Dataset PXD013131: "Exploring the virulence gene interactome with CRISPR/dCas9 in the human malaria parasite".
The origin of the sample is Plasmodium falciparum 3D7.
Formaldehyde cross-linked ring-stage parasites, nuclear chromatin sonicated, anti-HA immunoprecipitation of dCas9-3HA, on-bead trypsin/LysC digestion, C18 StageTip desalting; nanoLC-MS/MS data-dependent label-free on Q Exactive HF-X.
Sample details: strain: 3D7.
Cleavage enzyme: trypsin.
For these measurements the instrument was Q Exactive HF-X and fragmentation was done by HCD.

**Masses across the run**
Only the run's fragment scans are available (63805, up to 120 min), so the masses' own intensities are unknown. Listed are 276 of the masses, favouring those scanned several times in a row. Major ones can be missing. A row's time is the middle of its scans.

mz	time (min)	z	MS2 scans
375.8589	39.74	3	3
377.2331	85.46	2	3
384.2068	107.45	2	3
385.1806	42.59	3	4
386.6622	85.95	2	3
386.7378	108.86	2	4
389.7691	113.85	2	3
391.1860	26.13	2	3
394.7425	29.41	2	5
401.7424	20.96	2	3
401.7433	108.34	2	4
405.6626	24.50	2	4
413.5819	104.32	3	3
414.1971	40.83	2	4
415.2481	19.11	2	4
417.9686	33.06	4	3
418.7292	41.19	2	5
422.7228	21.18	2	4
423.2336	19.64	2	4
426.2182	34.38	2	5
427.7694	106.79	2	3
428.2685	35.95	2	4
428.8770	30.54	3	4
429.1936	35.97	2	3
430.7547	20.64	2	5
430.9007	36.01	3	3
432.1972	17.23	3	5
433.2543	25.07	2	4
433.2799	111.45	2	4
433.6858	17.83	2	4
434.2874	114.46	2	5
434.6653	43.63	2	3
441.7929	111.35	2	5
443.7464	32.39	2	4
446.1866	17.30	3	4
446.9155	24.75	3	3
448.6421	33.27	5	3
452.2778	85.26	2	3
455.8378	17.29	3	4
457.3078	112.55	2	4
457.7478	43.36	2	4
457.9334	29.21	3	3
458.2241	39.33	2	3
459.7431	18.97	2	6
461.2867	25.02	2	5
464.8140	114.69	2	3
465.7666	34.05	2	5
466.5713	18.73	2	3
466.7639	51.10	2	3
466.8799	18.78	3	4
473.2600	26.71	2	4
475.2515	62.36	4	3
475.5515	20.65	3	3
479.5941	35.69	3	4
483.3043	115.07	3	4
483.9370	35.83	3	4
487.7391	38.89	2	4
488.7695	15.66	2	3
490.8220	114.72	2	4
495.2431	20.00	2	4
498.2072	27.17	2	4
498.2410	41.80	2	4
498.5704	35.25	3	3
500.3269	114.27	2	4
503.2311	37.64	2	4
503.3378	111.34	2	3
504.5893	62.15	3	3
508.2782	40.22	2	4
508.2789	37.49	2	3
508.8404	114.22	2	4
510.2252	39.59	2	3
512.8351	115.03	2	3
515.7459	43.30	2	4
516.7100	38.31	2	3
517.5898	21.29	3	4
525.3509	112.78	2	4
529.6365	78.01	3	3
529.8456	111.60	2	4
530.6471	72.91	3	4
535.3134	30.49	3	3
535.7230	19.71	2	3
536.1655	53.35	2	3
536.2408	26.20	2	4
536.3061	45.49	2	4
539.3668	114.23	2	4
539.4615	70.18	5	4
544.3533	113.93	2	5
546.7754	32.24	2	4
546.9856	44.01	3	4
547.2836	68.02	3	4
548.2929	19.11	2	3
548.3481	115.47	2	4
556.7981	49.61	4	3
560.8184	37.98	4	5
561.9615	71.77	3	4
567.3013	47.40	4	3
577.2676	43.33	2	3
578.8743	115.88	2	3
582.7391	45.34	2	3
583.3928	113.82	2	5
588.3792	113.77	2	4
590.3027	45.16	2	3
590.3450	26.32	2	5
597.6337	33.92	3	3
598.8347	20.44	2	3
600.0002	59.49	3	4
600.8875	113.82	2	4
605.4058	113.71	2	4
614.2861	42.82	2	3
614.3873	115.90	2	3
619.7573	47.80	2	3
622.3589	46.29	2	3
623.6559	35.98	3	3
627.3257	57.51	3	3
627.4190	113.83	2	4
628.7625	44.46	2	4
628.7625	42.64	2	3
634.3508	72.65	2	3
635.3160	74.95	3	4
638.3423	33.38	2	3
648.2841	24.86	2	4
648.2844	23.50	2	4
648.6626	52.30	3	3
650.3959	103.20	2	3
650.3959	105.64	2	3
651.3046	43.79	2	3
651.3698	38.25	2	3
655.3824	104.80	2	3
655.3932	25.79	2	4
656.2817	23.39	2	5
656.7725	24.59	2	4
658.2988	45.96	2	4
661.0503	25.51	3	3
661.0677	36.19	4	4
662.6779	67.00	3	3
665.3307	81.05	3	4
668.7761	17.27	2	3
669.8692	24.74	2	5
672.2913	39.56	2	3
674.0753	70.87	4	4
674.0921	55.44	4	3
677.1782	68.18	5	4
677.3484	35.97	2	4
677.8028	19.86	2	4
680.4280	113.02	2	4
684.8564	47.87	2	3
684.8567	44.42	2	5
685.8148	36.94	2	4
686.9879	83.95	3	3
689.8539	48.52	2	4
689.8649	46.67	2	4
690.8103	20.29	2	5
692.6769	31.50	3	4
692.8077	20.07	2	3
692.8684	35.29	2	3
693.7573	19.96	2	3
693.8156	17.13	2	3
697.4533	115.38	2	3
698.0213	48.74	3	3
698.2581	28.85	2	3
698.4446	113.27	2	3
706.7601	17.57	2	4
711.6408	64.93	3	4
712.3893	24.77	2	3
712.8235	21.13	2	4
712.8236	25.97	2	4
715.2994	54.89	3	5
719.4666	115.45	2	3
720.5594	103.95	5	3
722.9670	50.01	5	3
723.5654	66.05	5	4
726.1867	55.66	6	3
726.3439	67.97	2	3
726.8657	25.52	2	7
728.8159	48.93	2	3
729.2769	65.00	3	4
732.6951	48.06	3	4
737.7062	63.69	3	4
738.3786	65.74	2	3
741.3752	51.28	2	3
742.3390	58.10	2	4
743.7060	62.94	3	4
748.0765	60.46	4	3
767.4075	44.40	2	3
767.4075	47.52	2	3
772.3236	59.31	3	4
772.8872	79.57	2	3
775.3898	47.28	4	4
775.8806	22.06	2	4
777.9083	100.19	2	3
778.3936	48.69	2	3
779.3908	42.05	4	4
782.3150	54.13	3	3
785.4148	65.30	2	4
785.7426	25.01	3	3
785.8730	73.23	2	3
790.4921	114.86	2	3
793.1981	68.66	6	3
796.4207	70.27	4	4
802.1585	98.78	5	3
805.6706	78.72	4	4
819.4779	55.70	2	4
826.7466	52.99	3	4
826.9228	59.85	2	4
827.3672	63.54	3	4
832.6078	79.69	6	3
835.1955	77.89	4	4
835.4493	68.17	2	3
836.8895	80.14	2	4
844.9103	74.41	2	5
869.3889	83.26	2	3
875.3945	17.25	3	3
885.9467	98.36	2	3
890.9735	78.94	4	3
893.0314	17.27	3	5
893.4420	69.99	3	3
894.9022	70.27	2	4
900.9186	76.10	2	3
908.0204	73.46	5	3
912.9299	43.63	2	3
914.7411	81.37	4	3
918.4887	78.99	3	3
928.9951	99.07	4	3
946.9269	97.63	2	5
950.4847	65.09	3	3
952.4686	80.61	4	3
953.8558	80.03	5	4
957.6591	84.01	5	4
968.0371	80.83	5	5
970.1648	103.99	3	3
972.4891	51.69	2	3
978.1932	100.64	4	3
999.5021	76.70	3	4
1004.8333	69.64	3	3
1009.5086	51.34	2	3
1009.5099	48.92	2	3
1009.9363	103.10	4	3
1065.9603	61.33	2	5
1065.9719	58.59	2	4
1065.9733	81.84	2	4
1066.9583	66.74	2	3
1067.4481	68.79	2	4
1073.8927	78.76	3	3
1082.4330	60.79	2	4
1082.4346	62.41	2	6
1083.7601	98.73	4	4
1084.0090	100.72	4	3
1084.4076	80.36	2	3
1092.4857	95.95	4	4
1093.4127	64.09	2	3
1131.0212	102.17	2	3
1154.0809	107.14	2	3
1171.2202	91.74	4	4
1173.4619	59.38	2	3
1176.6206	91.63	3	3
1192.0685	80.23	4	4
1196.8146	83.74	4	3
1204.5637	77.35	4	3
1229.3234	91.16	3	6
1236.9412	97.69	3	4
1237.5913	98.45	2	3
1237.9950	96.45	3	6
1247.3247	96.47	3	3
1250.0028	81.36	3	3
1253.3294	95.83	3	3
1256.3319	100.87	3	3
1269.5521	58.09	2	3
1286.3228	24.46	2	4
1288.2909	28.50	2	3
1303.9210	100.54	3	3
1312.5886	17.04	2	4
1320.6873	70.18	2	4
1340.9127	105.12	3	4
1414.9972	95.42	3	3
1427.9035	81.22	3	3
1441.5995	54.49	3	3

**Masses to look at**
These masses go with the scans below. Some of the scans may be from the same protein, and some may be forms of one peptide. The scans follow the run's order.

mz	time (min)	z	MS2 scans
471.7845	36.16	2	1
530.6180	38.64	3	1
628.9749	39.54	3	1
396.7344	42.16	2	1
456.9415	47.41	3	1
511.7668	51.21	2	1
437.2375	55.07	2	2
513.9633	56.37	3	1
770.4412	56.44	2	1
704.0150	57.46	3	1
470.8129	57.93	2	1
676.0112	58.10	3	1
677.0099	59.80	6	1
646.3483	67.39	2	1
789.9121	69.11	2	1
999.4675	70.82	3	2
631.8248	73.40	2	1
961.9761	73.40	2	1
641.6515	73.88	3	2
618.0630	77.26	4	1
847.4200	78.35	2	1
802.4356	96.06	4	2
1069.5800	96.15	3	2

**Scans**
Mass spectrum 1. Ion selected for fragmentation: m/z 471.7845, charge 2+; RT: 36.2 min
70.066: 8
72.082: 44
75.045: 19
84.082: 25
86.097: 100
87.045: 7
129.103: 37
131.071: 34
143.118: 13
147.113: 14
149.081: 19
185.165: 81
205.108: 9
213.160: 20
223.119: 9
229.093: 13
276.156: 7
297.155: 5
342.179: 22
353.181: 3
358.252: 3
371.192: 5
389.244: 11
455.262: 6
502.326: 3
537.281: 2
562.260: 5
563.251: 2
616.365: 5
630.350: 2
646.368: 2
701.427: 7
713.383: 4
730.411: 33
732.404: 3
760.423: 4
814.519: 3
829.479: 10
Top candidate: LVNNIIEK
Match confidence: 99%
Could also be: none close
Protein: Importin subunit beta, putative (PF3D7_0815200, Q8IAY9)
Marked peaks:
mz,ion
86.097,imm(L/I)
185.165,a2
72.082,imm(V)
129.103,y1-H2O
730.411,y6
84.082,imm(K-NH3)
342.179,internal-NNI
213.160,b2
147.113,y1
229.093,internal-NN
389.244,y3
829.479,y7
276.156,y2
455.262,internal-NNII
616.365,y5
713.383,y6-NH3
502.326,y4

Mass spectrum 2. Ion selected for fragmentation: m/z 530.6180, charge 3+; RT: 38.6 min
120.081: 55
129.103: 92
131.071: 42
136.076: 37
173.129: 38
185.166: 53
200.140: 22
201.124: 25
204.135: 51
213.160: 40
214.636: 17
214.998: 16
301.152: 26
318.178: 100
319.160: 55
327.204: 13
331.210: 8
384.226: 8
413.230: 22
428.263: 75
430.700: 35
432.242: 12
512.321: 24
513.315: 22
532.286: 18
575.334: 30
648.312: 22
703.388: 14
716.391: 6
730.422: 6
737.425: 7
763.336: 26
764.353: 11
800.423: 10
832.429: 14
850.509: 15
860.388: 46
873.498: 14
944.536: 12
Top candidate: GTSNSAKAGLQFPVGR
Match confidence: 90%
Could also be: none close
Protein: Histone H2A (P40282)
Marked peaks:
mz,ion
428.263,y4
120.081,imm(F)
575.334,y5
214.636,y4(2+)
703.388,y6
873.498,y8
944.536,y9
331.210,y3
716.391,y14(2+)

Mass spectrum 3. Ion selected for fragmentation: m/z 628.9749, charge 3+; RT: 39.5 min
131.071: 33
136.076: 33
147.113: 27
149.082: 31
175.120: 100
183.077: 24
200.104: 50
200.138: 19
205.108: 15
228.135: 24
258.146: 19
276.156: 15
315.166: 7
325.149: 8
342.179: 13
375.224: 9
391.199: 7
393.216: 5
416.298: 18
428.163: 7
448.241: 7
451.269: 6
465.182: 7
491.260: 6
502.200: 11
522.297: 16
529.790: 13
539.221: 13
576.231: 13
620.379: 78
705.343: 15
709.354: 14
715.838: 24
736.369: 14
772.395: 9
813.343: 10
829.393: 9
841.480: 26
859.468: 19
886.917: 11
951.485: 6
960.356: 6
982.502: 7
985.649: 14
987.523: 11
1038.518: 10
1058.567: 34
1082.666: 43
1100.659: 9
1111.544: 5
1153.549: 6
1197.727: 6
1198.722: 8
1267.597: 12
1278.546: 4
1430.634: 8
Top candidate: INNLYNDSNKEEYIR
Match confidence: 99%
Could also be: none close
Protein: Importin alpha re-exporter, putative (PF3D7_0932800, Q8I2I8)
Marked peaks:
mz,ion
175.120,y1
136.076,imm(Y)
715.838,y11(2+)
228.135,b2
200.138,a2
709.354,y5
342.179,b3
1267.597,y10
1038.518,y8
829.393,y13(2+)
325.149,b3-NH3
1430.634,y11
391.199,internal-NLY
951.485,y7
451.269,y3
1153.549,y9

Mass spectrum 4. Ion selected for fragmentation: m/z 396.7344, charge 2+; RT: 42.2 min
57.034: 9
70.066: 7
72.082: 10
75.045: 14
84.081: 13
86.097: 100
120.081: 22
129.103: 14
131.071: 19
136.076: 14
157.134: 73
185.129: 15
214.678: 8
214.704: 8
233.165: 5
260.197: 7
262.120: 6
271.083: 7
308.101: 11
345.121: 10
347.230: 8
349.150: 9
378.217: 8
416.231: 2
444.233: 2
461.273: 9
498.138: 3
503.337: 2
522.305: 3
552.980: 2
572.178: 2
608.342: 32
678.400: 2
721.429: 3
Top candidate: ALFNSLK
Match confidence: 99%
Could also be: none close
Protein: Nucleolar protein 56 (PF3D7_1118500, Q8III3)
Marked peaks:
mz,ion
86.097,imm(L/I)
157.134,a2
608.342,y5
120.081,imm(F)
185.129,b2
129.103,y1-H2O
84.081,imm(K-NH3)
349.150,internal-FNS
461.273,y4
347.230,y3
260.197,y2
262.120,internal-FN
721.429,y6

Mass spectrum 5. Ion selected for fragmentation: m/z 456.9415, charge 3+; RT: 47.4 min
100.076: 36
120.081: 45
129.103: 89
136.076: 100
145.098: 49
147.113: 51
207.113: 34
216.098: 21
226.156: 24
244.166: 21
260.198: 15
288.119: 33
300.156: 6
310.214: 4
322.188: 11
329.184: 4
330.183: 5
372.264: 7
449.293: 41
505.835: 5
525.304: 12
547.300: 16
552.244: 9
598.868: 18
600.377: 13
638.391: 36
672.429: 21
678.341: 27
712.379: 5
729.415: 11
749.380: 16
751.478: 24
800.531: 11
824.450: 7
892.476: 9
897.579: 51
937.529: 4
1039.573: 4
Top candidate: ATDALPKGELLIK
Match confidence: 99%
Could also be: none close
Protein: Acyl-CoA synthetase (PF3D7_0731600, Q8I6Z1)
Marked peaks:
mz,ion
129.103,y1-H2O
147.113,y1
897.579,y8
145.098,a2
449.293,y8(2+)
638.391,internal-PKGELL
288.119,b3
672.429,y6
598.868,y11(2+)
260.198,y2
525.304,internal-PKGEL
800.531,y7
300.156,internal-DAL
505.835,y9(2+)

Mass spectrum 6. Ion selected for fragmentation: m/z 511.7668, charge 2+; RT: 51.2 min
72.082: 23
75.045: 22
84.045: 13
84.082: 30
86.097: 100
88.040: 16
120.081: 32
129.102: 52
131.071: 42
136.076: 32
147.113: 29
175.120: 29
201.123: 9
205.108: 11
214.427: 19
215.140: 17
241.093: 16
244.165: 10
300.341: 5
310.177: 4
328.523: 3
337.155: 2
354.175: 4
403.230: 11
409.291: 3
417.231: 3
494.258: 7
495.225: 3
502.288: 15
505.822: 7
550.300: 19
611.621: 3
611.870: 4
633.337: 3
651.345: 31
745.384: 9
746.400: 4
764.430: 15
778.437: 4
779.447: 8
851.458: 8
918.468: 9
Top candidate: NGSLTFLDR
Match confidence: 99%
Could also be: none close
Protein: a variant or close relative of Acyl-CoA synthetase (PF3D7_0731600, Q8I6Z1)
Marked peaks:
mz,ion
86.097,imm(L/I)
120.081,imm(F)
651.345,y5
175.120,y1
550.300,y4
241.093,b3-H2O
88.040,imm(D)
764.430,y6
403.230,y3
851.458,y7
354.175,b4-H2O
633.337,y5-H2O
417.231,y7-H2O(2+)

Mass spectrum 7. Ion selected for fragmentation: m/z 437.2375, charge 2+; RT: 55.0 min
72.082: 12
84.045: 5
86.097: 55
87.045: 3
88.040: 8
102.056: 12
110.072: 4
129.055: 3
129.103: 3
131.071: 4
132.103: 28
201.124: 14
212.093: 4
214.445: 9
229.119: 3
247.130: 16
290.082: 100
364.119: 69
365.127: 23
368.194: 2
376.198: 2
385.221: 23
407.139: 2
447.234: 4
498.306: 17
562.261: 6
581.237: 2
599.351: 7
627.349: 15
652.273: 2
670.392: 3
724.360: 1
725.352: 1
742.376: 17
Top candidate: RLDIEDI
Match confidence: 98%
Could also be: none close
Protein: Eukaryotic translation initiation factor 4C (PF3D7_1143400, Q8IHT2)
Marked peaks:
mz,ion
86.097,imm(L/I)
132.103,y1
385.221,b3
742.376,b6
498.306,b4
247.130,y2
627.349,b5
102.056,imm(E)
88.040,imm(D)
599.351,a5
84.045,imm(E-H2O)
229.119,y2-H2O
368.194,b3-NH3
724.360,b6-H2O
725.352,b6-NH3

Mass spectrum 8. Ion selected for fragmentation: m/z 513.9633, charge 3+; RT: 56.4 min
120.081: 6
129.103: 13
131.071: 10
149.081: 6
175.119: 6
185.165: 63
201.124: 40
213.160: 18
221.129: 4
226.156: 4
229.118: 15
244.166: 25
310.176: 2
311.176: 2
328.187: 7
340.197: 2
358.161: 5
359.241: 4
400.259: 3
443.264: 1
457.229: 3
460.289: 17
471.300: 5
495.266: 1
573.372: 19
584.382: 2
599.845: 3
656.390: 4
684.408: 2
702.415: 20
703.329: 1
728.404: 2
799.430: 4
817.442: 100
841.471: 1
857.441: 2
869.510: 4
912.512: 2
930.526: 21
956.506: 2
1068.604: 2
Top candidate: DLLNSKGEVLAGVPK
Match confidence: 99%
Could also be: none close
Protein: Acyl-CoA synthetase (PF3D7_0731600, Q8I6Z1)
Marked peaks:
mz,ion
201.124,a2
244.166,y2
229.118,b2
129.103,y1-H2O
471.300,y5
656.390,y13(2+)
226.156,y2-H2O
869.510,y9
400.259,y4
599.845,y12(2+)
728.404,b7
584.382,y6
857.441,b8
956.506,b9
443.264,internal-LNSK

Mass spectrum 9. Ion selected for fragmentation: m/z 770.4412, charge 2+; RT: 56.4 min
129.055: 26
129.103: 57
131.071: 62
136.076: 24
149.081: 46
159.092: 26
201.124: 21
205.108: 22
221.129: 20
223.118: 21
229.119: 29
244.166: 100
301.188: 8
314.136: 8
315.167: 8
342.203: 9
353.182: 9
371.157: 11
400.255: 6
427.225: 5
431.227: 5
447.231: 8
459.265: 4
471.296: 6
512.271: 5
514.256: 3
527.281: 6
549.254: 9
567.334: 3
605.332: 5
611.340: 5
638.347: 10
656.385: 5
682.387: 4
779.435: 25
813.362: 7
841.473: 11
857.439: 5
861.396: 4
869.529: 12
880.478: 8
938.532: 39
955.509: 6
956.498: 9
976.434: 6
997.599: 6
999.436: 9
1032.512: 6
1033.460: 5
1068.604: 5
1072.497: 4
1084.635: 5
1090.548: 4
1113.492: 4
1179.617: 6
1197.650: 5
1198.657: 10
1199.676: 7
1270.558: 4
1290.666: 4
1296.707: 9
Same neutral mass as scan 8, at another charge and at about the same time. Shared peaks include scan 8's b2, b8, b9, y2, y4, y5 and y13(2+).
Top candidate: DLLNSKGEVLAGVPK
Match confidence: 99%
Could also be: none close
Protein: Acyl-CoA synthetase (PF3D7_0731600, Q8I6Z1)
Marked peaks:
mz,ion
244.166,y2
129.103,y1-H2O
229.119,b2
201.124,a2
1296.707,b13
956.498,b9
342.203,b3
315.167,internal-LNS
400.255,y4
997.599,y10
471.296,y5
656.385,y13(2+)
1084.635,y11
1197.650,b12
857.439,b8

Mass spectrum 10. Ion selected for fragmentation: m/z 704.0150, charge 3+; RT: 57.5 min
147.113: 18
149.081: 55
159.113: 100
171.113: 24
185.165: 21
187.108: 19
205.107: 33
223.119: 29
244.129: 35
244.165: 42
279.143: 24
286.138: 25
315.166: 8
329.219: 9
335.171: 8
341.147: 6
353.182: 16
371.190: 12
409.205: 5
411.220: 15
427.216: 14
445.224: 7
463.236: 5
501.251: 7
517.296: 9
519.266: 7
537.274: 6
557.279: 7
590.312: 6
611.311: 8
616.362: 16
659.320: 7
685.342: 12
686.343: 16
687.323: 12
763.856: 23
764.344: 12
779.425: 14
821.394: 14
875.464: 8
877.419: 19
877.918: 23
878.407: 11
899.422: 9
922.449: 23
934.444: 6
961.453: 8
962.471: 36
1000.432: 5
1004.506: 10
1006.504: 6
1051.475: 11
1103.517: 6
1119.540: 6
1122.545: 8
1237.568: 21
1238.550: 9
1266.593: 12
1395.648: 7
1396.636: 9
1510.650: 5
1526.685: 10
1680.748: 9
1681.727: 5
Top candidate: SVGINIMEFDEMSRKEPK
Match confidence: 99%
Could also be: none close
Protein: Acyl-CoA synthetase (PF3D7_0731600, Q8I6Z1)
Marked peaks:
mz,ion
159.113,a2
244.165,y2
962.471,y16(2+)
244.129,b3
763.856,y12(2+)
877.918,y14(2+) 13C
187.108,b2
877.419,y14(2+)
147.113,y1
1266.593,y10
1004.506,y8
1526.685,y12
875.464,y7
1395.648,y11
1119.540,y9

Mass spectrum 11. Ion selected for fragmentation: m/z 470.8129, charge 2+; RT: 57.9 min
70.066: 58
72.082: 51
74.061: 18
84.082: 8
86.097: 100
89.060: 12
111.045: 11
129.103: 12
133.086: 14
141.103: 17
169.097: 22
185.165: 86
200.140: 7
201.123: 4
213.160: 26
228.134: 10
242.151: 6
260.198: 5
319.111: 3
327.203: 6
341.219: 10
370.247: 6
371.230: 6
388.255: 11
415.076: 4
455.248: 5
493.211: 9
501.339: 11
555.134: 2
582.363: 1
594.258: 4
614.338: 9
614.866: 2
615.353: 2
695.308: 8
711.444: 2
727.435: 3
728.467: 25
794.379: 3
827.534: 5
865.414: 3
Top candidate: LVNLIQIK
Match confidence: 99%
Could also be: none close
Protein: Nucleolar protein 56 (PF3D7_1118500, Q8III3)
Marked peaks:
mz,ion
86.097,imm(L/I)
185.165,a2
72.082,imm(V)
213.160,b2
728.467,y6
129.103,y1-H2O
388.255,y3
501.339,y4
228.134,internal-NL
341.219,internal-NLI
84.082,imm(K-NH3)
200.140,internal-NL-CO
371.230,y3-NH3
327.203,b3
370.247,y3-H2O
242.151,internal-IQ
260.198,y2
827.534,y7
711.444,y6-NH3

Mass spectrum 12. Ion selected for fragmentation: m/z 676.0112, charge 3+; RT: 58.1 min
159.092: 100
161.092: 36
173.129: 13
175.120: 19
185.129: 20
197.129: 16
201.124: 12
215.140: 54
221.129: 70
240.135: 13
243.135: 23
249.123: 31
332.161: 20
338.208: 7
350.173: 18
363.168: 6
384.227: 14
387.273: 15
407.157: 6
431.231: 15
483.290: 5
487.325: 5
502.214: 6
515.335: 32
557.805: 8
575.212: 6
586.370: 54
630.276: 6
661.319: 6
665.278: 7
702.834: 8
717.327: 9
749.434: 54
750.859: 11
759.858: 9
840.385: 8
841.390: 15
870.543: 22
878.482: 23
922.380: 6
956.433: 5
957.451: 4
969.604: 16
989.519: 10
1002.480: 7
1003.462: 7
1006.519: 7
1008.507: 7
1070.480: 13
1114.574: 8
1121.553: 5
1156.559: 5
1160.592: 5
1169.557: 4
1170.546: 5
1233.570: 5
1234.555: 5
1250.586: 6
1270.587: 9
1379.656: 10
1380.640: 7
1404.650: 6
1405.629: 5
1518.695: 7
Top candidate: ELLYKEEDQEYAQVLR
Match confidence: 99%
Could also be: none close
Protein: Eukaryotic translation initiation factor 4C (PF3D7_1143400, Q8IHT2)
Marked peaks:
mz,ion
215.140,a2
586.370,y5
749.434,y6
515.335,y4
878.482,y7
243.135,b2
175.120,y1
431.231,y7-NH3(2+)
387.273,y3
1379.656,y11
989.519,y8-NH3
1003.462,b8-NH3
1002.480,b8-H2O
1006.519,y8
338.208,b3-H2O
1250.586,y10
363.168,internal-YAQ
502.214,internal-KEED
1233.570,y10-NH3
1121.553,y9

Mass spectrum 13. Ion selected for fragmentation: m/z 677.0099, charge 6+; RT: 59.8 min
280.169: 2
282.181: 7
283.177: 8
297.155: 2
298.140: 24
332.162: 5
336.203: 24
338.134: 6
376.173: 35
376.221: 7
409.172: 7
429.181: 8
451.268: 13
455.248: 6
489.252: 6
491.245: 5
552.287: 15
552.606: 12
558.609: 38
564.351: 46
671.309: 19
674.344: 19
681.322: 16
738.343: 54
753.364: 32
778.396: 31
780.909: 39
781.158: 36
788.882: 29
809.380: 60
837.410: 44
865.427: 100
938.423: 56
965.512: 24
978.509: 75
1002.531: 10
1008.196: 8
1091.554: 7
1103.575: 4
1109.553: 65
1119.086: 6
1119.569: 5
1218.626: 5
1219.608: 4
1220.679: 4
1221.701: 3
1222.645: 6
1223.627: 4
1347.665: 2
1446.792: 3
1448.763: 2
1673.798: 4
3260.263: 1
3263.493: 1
Top candidate: VHVSEEGAEPEAMLEVLGPKPALPAGTEDTAKEDAANRK
Match confidence: 90%
Could also be: none close
Protein: Gelsolin (GSN, Q3SX14, Bos taurus), a common contaminant
Marked peaks:
mz,ion
809.380,b8
938.423,b9
738.343,b7
837.410,y16(2+)
558.609,y16(3+)
753.364,y14(2+)
788.882,y15(2+)
336.203,b3
298.140,internal-AEP
671.309,internal-PEAMLE
681.322,b6
1002.531,y9
429.181,internal-PEAM
283.177,internal-GPK
1008.196,y29(3+)
282.181,internal-PAL
1091.554,b21-H2O(2+)
1119.086,y22(2+)
332.162,b6-H2O(2+)
1103.575,y10
1673.798,y16
280.169,y5(2+)
Likely interfering peptide: MLMLSSSLDGTAK/2 at m/z 677.34, with b3 376.173, y4 376.221, y5 491.245, y8 778.396, y9 865.427, y10 978.509, y11 1109.553, y12 1222.645

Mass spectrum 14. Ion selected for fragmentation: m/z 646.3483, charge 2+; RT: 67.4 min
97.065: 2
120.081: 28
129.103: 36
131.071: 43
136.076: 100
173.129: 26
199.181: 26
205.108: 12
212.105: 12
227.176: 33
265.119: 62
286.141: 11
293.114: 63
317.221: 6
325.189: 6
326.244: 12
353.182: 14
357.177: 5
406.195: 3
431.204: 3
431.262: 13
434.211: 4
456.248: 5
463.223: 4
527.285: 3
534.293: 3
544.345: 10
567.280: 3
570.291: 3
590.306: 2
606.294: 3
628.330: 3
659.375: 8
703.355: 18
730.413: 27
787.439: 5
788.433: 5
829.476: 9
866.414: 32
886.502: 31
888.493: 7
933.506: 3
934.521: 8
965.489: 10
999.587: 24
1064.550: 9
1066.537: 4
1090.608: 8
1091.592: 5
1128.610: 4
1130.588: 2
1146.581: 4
Top candidate: YELGVADINLGK
Match confidence: 99%
Could also be: none close
Protein: Nucleolar protein 56 (PF3D7_1118500, Q8III3)
Marked peaks:
mz,ion
136.076,imm(Y)
293.114,b2
265.119,a2
129.103,y1-H2O
886.502,y9
730.413,y7
999.587,y10
431.262,y4
286.141,internal-VAD
544.345,y5
829.476,y8
659.375,y6
317.221,y3
456.248,internal-DINL
1128.610,y11
463.223,b4
406.195,b3

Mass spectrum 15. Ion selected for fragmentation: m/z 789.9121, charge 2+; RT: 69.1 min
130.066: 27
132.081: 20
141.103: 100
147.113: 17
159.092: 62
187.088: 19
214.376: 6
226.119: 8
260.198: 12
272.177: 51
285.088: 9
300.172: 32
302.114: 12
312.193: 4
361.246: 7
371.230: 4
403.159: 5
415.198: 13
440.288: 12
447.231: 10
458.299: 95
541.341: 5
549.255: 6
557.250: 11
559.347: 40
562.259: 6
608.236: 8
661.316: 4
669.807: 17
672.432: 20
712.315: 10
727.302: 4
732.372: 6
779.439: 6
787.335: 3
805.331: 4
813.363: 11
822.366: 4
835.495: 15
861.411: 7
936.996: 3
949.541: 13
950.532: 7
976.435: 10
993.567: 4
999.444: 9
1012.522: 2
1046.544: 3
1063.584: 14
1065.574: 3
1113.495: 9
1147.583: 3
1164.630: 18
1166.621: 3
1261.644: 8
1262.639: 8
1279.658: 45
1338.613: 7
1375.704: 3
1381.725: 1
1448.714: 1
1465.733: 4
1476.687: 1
Top candidate: IWDTNNYLTPTLK
Match confidence: 99%
Could also be: none close
Protein: Acyl-CoA synthetase (PF3D7_0731600, Q8I6Z1)
Marked peaks:
mz,ion
458.299,y4
159.092,imm(W)
272.177,a2
1279.658,y11
559.347,y5
300.172,b2
672.432,y6
1164.630,y10
147.113,y1
835.495,y7
1063.584,y9
415.198,b3
949.541,y8
302.114,internal-WD
260.198,y2
440.288,y4-H2O
1262.639,y11-NH3
1261.644,y11-H2O
361.246,y3
403.159,internal-WDT
541.341,y5-H2O
312.193,internal-LTP
1465.733,y12
727.302,b6-NH3
1448.714,y12-NH3

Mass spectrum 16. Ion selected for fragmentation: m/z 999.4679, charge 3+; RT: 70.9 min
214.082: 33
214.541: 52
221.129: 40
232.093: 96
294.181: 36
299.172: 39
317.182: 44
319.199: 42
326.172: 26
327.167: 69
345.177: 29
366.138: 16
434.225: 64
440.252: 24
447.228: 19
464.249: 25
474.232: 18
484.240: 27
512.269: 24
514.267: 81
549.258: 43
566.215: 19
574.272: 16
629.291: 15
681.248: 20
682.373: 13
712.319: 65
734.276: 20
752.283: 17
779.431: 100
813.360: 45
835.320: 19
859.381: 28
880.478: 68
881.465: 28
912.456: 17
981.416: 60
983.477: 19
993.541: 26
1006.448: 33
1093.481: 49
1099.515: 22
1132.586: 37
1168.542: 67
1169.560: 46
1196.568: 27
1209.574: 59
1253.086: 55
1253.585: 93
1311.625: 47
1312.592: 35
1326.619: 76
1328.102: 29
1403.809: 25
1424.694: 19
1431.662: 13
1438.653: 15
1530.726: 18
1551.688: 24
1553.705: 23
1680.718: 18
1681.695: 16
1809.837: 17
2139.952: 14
Top candidate: SGSIFSGYFLEKENTDKSFTEDGYFK
Match confidence: 99%
Could also be: none close
Protein: Acyl-CoA synthetase (PF3D7_0731600, Q8I6Z1)
Marked peaks:
mz,ion
232.093,b3
1253.585,y21(2+) 13C
514.267,y4
1326.619,y22(2+)
327.167,b4-H2O
1209.574,y20(2+)
1253.086,y21(2+)
1093.481,y9
317.182,a4
294.181,y2
1006.448,y8
214.082,b3-H2O
345.177,b4
859.381,y7
464.249,internal-KSFT
1551.688,y13
1099.515,y18(2+)
1680.718,y14
474.232,b5-H2O
629.291,y5

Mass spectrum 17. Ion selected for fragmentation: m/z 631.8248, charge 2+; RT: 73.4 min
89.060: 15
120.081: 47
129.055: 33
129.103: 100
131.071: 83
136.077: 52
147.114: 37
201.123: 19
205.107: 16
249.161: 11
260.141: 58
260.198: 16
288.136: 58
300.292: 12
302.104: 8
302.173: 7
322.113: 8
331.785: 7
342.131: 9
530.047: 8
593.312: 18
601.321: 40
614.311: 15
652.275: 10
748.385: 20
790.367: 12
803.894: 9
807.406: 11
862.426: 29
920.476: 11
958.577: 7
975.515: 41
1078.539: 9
Top candidate: TWLNFPEDIK
Match confidence: 99%
Could also be: none close
Protein: Importin subunit beta, putative (PF3D7_0815200, Q8IAY9)
Marked peaks:
mz,ion
129.103,y1-H2O
288.136,b2
260.141,a2
120.081,imm(F)
975.515,y8
601.321,y5
147.114,y1
862.426,y7
748.385,y6
260.198,y2
342.131,internal-PED

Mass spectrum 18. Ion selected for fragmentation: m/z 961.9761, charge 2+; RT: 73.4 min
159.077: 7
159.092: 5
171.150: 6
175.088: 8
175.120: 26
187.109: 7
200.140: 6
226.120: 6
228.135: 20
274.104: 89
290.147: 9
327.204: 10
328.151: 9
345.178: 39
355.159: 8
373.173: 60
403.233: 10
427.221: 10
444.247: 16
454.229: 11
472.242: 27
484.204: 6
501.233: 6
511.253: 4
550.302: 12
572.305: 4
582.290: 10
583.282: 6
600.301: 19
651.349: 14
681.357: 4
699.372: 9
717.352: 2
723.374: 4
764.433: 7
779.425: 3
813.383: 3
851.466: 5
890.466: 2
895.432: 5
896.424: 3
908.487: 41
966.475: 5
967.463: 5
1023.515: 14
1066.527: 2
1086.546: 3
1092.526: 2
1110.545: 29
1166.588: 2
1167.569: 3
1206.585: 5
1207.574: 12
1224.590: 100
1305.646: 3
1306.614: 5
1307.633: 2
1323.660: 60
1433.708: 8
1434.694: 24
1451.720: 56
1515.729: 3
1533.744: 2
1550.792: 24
Top candidate: TGDVVQVNSDGSLTFLDR
Match confidence: 99%
Could also be: none close
Protein: Acyl-CoA synthetase (PF3D7_0731600, Q8I6Z1)
Marked peaks:
mz,ion
1224.590,y11
274.104,b3
1323.660,y12
373.173,b4
1451.720,y13
908.487,y8
345.178,a4
1110.545,y10
472.242,b5
175.120,y1
1550.792,y14
1434.694,y13-NH3
228.135,internal-VQ
600.301,b6
444.247,a5
1023.515,y9
651.349,y5
550.302,y4
1207.574,y11-NH3
454.229,b5-H2O
582.290,b6-H2O
403.233,y3
327.204,internal-VVQ
699.372,b7
290.147,y2
355.159,b4-H2O
1433.708,y13-H2O
764.433,y6
159.077,b2
200.140,internal-VQ-CO
1206.585,y11-H2O
851.466,y7
572.305,a6
681.357,b7-H2O
1305.646,y12-H2O
717.352,y13-H2O(2+)

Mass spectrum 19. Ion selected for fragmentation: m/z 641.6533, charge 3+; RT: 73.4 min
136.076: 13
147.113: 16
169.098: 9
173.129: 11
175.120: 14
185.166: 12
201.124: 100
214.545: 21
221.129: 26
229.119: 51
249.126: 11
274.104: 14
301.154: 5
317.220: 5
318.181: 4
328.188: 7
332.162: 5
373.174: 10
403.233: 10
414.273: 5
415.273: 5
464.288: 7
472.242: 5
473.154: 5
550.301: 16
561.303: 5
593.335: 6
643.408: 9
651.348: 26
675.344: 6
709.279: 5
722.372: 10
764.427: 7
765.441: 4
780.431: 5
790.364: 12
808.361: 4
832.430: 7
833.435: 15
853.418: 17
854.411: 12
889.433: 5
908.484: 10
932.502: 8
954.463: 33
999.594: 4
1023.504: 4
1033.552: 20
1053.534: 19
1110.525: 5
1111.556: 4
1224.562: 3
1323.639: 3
Same neutral mass as scan 18, at another charge and at about the same time. Shared peaks include that scan's y3, y4, y5, y6, y8, y9, y10 and y12.
Top candidate: TGDVVQVNSDGSLTFLDR
Match confidence: 99%
Could also be: none close
Protein: Acyl-CoA synthetase (PF3D7_0731600, Q8I6Z1)
Marked peaks:
mz,ion
651.348,y5
550.301,y4
833.435,y7-H2O
175.120,y1
274.104,b3
908.484,y8
373.174,b4
403.233,y3
764.427,y6
1110.525,y10
301.154,internal-VNS
472.242,b5
1023.504,y9
1224.562,y11
1323.639,y12
Likely interfering peptide: DIVTMEEFAVK/2 at m/z 641.32, with y1 147.113, b2 229.119, y3 317.220, b3 328.188, y4 464.288, y6 722.372, y7 853.418, y8 954.463, y9 1053.534

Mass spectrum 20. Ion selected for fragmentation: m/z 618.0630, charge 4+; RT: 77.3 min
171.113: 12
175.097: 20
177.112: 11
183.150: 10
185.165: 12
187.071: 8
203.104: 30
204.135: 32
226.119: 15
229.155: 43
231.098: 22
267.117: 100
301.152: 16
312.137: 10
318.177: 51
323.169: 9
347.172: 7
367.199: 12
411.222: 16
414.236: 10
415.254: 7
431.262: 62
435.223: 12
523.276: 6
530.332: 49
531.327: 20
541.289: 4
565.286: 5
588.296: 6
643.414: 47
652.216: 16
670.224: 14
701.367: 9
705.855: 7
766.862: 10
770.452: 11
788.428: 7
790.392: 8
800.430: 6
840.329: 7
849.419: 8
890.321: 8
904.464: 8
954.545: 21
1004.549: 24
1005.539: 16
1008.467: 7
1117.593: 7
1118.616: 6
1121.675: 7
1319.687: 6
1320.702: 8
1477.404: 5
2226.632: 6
Top candidate: no peptide assigned

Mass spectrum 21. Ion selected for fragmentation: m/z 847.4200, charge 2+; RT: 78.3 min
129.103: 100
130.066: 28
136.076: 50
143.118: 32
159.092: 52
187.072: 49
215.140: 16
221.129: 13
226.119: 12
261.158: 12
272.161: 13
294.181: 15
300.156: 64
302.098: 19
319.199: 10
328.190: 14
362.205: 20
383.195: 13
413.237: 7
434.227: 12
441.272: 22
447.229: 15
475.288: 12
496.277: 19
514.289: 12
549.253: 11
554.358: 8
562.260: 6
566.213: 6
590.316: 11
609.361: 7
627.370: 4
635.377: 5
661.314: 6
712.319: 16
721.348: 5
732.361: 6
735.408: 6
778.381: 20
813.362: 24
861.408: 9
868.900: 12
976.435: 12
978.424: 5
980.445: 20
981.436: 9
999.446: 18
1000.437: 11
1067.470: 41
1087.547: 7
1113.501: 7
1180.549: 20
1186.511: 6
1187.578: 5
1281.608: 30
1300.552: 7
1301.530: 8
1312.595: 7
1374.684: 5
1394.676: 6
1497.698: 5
Top candidate: DALLTLSSDGMDITNK
Match confidence: 99%
Could also be: none close
Protein: Importin alpha re-exporter, putative (PF3D7_0932800, Q8I2I8)
Marked peaks:
mz,ion
129.103,y1-H2O
300.156,b3
187.072,b2
1067.470,y10
1281.608,y12
1180.549,y11
980.445,y9
362.205,y3
778.381,y7
496.277,b5-H2O
272.161,a3
514.289,b5
261.158,y2
475.288,y4
590.316,y5
609.361,b6-H2O
413.237,b4
1394.676,y13
721.348,y6
627.370,b6

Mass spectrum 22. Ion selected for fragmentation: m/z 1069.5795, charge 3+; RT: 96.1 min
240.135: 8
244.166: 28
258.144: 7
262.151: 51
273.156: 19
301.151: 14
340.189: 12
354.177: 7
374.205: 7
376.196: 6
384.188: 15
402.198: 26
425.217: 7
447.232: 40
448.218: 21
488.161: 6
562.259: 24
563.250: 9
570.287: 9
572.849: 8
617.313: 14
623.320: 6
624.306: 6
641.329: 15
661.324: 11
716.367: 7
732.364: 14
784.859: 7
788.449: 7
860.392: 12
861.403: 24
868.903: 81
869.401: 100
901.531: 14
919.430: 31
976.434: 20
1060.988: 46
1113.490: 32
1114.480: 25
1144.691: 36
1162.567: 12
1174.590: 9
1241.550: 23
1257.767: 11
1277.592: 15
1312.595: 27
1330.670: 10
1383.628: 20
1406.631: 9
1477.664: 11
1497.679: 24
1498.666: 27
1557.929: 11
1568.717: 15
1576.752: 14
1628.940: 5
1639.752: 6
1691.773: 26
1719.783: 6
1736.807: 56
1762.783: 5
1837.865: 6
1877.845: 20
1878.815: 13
Top candidate: NDEELNKFLAGVTFASGGVLPNIHNVLLPK
Match confidence: 90%
Could also be: none close
Protein: Histone H2A (P40282)
Marked peaks:
mz,ion
1144.691,y10
244.166,y2
1257.767,y11
1557.929,y15
1330.670,b12
1174.590,b10
572.849,y10(2+)
716.367,b13(2+)
488.161,b4
1628.940,y16

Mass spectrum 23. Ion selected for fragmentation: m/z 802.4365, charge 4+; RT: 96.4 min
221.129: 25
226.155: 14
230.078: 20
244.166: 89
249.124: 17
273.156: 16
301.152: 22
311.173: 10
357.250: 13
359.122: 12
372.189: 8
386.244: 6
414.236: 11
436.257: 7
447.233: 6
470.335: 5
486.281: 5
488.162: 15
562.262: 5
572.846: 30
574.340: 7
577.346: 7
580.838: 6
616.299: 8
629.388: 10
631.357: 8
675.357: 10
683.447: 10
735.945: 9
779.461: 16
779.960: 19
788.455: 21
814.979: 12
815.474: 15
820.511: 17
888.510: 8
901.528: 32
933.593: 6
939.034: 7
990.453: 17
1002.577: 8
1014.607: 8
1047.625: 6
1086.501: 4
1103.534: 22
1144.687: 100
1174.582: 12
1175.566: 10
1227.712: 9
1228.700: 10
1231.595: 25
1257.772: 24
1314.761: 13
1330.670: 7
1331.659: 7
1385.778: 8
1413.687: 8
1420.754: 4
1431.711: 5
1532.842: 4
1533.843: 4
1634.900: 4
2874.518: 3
The same neutral mass as scan 22, in a different charge state and at about the same time. Shared peaks include scan 22's b4, b10, b12, y2, y10, y10(2+) and y11.
Top candidate: NDEELNKFLAGVTFASGGVLPNIHNVLLPK
Match confidence: 99%
Could also be: none close
Protein: Histone H2A (P40282)
Marked peaks:
mz,ion
1144.687,y10
244.166,y2
572.846,y10(2+)
1231.595,b11
221.129,internal-TF-CO
1257.772,y11
301.152,internal-SGGV
1103.534,b9
230.078,b2
779.960,y15(2+) 13C
249.124,internal-TF
820.511,y7
990.453,b8
779.461,y15(2+)
488.162,b4
815.474,y16(2+) 13C
226.155,y2-H2O
357.250,y3
1174.582,b10
814.979,y16(2+)
359.122,b3
675.357,internal-PNIHNV
629.388,y11(2+)
683.447,y6
735.945,y14(2+)
1413.687,b13-H2O
888.510,y17(2+)
616.299,b11(2+)
1330.670,b12
939.034,y18(2+)
1047.625,y9
933.593,y8
470.335,y4
1431.711,b13
1086.501,b9-NH3

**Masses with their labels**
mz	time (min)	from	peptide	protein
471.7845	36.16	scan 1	LVNNIIEK	Importin subunit beta, putative (Q8IAY9)
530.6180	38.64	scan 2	GTSNSAKAGLQFPVGR	Histone H2A (P40282)
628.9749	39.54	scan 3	INNLYNDSNKEEYIR	Importin alpha re-exporter, putative (Q8I2I8)
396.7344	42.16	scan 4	ALFNSLK	Nucleolar protein 56 (Q8III3)
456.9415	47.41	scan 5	ATDALPKGELLIK	Acyl-CoA synthetase (Q8I6Z1)
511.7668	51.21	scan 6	NGSLTFLDR	a variant or close relative of Acyl-CoA synthetase (Q8I6Z1)
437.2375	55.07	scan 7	RLDIEDI	Eukaryotic translation initiation factor 4C (Q8IHT2)
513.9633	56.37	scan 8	DLLNSKGEVLAGVPK	Acyl-CoA synthetase (Q8I6Z1)
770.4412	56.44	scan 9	DLLNSKGEVLAGVPK	Acyl-CoA synthetase (Q8I6Z1)
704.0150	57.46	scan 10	SVGINIMEFDEMSRKEPK	Acyl-CoA synthetase (Q8I6Z1)
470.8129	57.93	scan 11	LVNLIQIK	Nucleolar protein 56 (Q8III3)
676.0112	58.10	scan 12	ELLYKEEDQEYAQVLR	Eukaryotic translation initiation factor 4C (Q8IHT2)
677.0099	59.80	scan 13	VHVSEEGAEPEAMLEVLGPKPALPAGTEDTAKEDAANRK	GSN of Bos taurus, a contaminant
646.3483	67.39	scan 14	YELGVADINLGK	Nucleolar protein 56 (Q8III3)
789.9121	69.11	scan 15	IWDTNNYLTPTLK	Acyl-CoA synthetase (Q8I6Z1)
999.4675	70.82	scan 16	SGSIFSGYFLEKENTDKSFTEDGYFK	Acyl-CoA synthetase (Q8I6Z1)
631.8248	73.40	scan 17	TWLNFPEDIK	Importin subunit beta, putative (Q8IAY9)
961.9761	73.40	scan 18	TGDVVQVNSDGSLTFLDR	Acyl-CoA synthetase (Q8I6Z1)
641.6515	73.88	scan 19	TGDVVQVNSDGSLTFLDR	Acyl-CoA synthetase (Q8I6Z1)
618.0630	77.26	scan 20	unassigned	-
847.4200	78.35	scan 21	DALLTLSSDGMDITNK	Importin alpha re-exporter, putative (Q8I2I8)
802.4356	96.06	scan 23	NDEELNKFLAGVTFASGGVLPNIHNVLLPK	Histone H2A (P40282)
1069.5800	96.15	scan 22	NDEELNKFLAGVTFASGGVLPNIHNVLLPK	Histone H2A (P40282)

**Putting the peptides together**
- Scans 1 and 17: 2 peptides of Importin subunit beta, putative (PF3D7_0815200, Q8IAY9). These scans cover residues 82-91 and 138-145 of its 877 residues.
- Scans 2, 22 and 23: 2 peptides of Histone H2A (P40282). These scans cover residues 15-30 and 90-119 of its 132 residues.
- Scans 3 and 21: 2 peptides of Importin alpha re-exporter, putative (PF3D7_0932800, Q8I2I8). These scans cover residues 31-45 and 729-744 of its 1342 residues.
- Scans 4, 11 and 14: 3 peptides of Nucleolar protein 56 (PF3D7_1118500, Q8III3). These scans cover residues 90-101, 214-221 and 336-342 of its 594 residues.
- Scans 5, 6, 8, 9, 10, 15, 16, 18 and 19: 7 peptides of Acyl-CoA synthetase (PF3D7_0731600, Q8I6Z1) or of its close relatives.
- Scans 7 and 12: 2 peptides of Eukaryotic translation initiation factor 4C (PF3D7_1143400, Q8IHT2). These scans cover residues 25-40 and 149-155 of its 155 residues.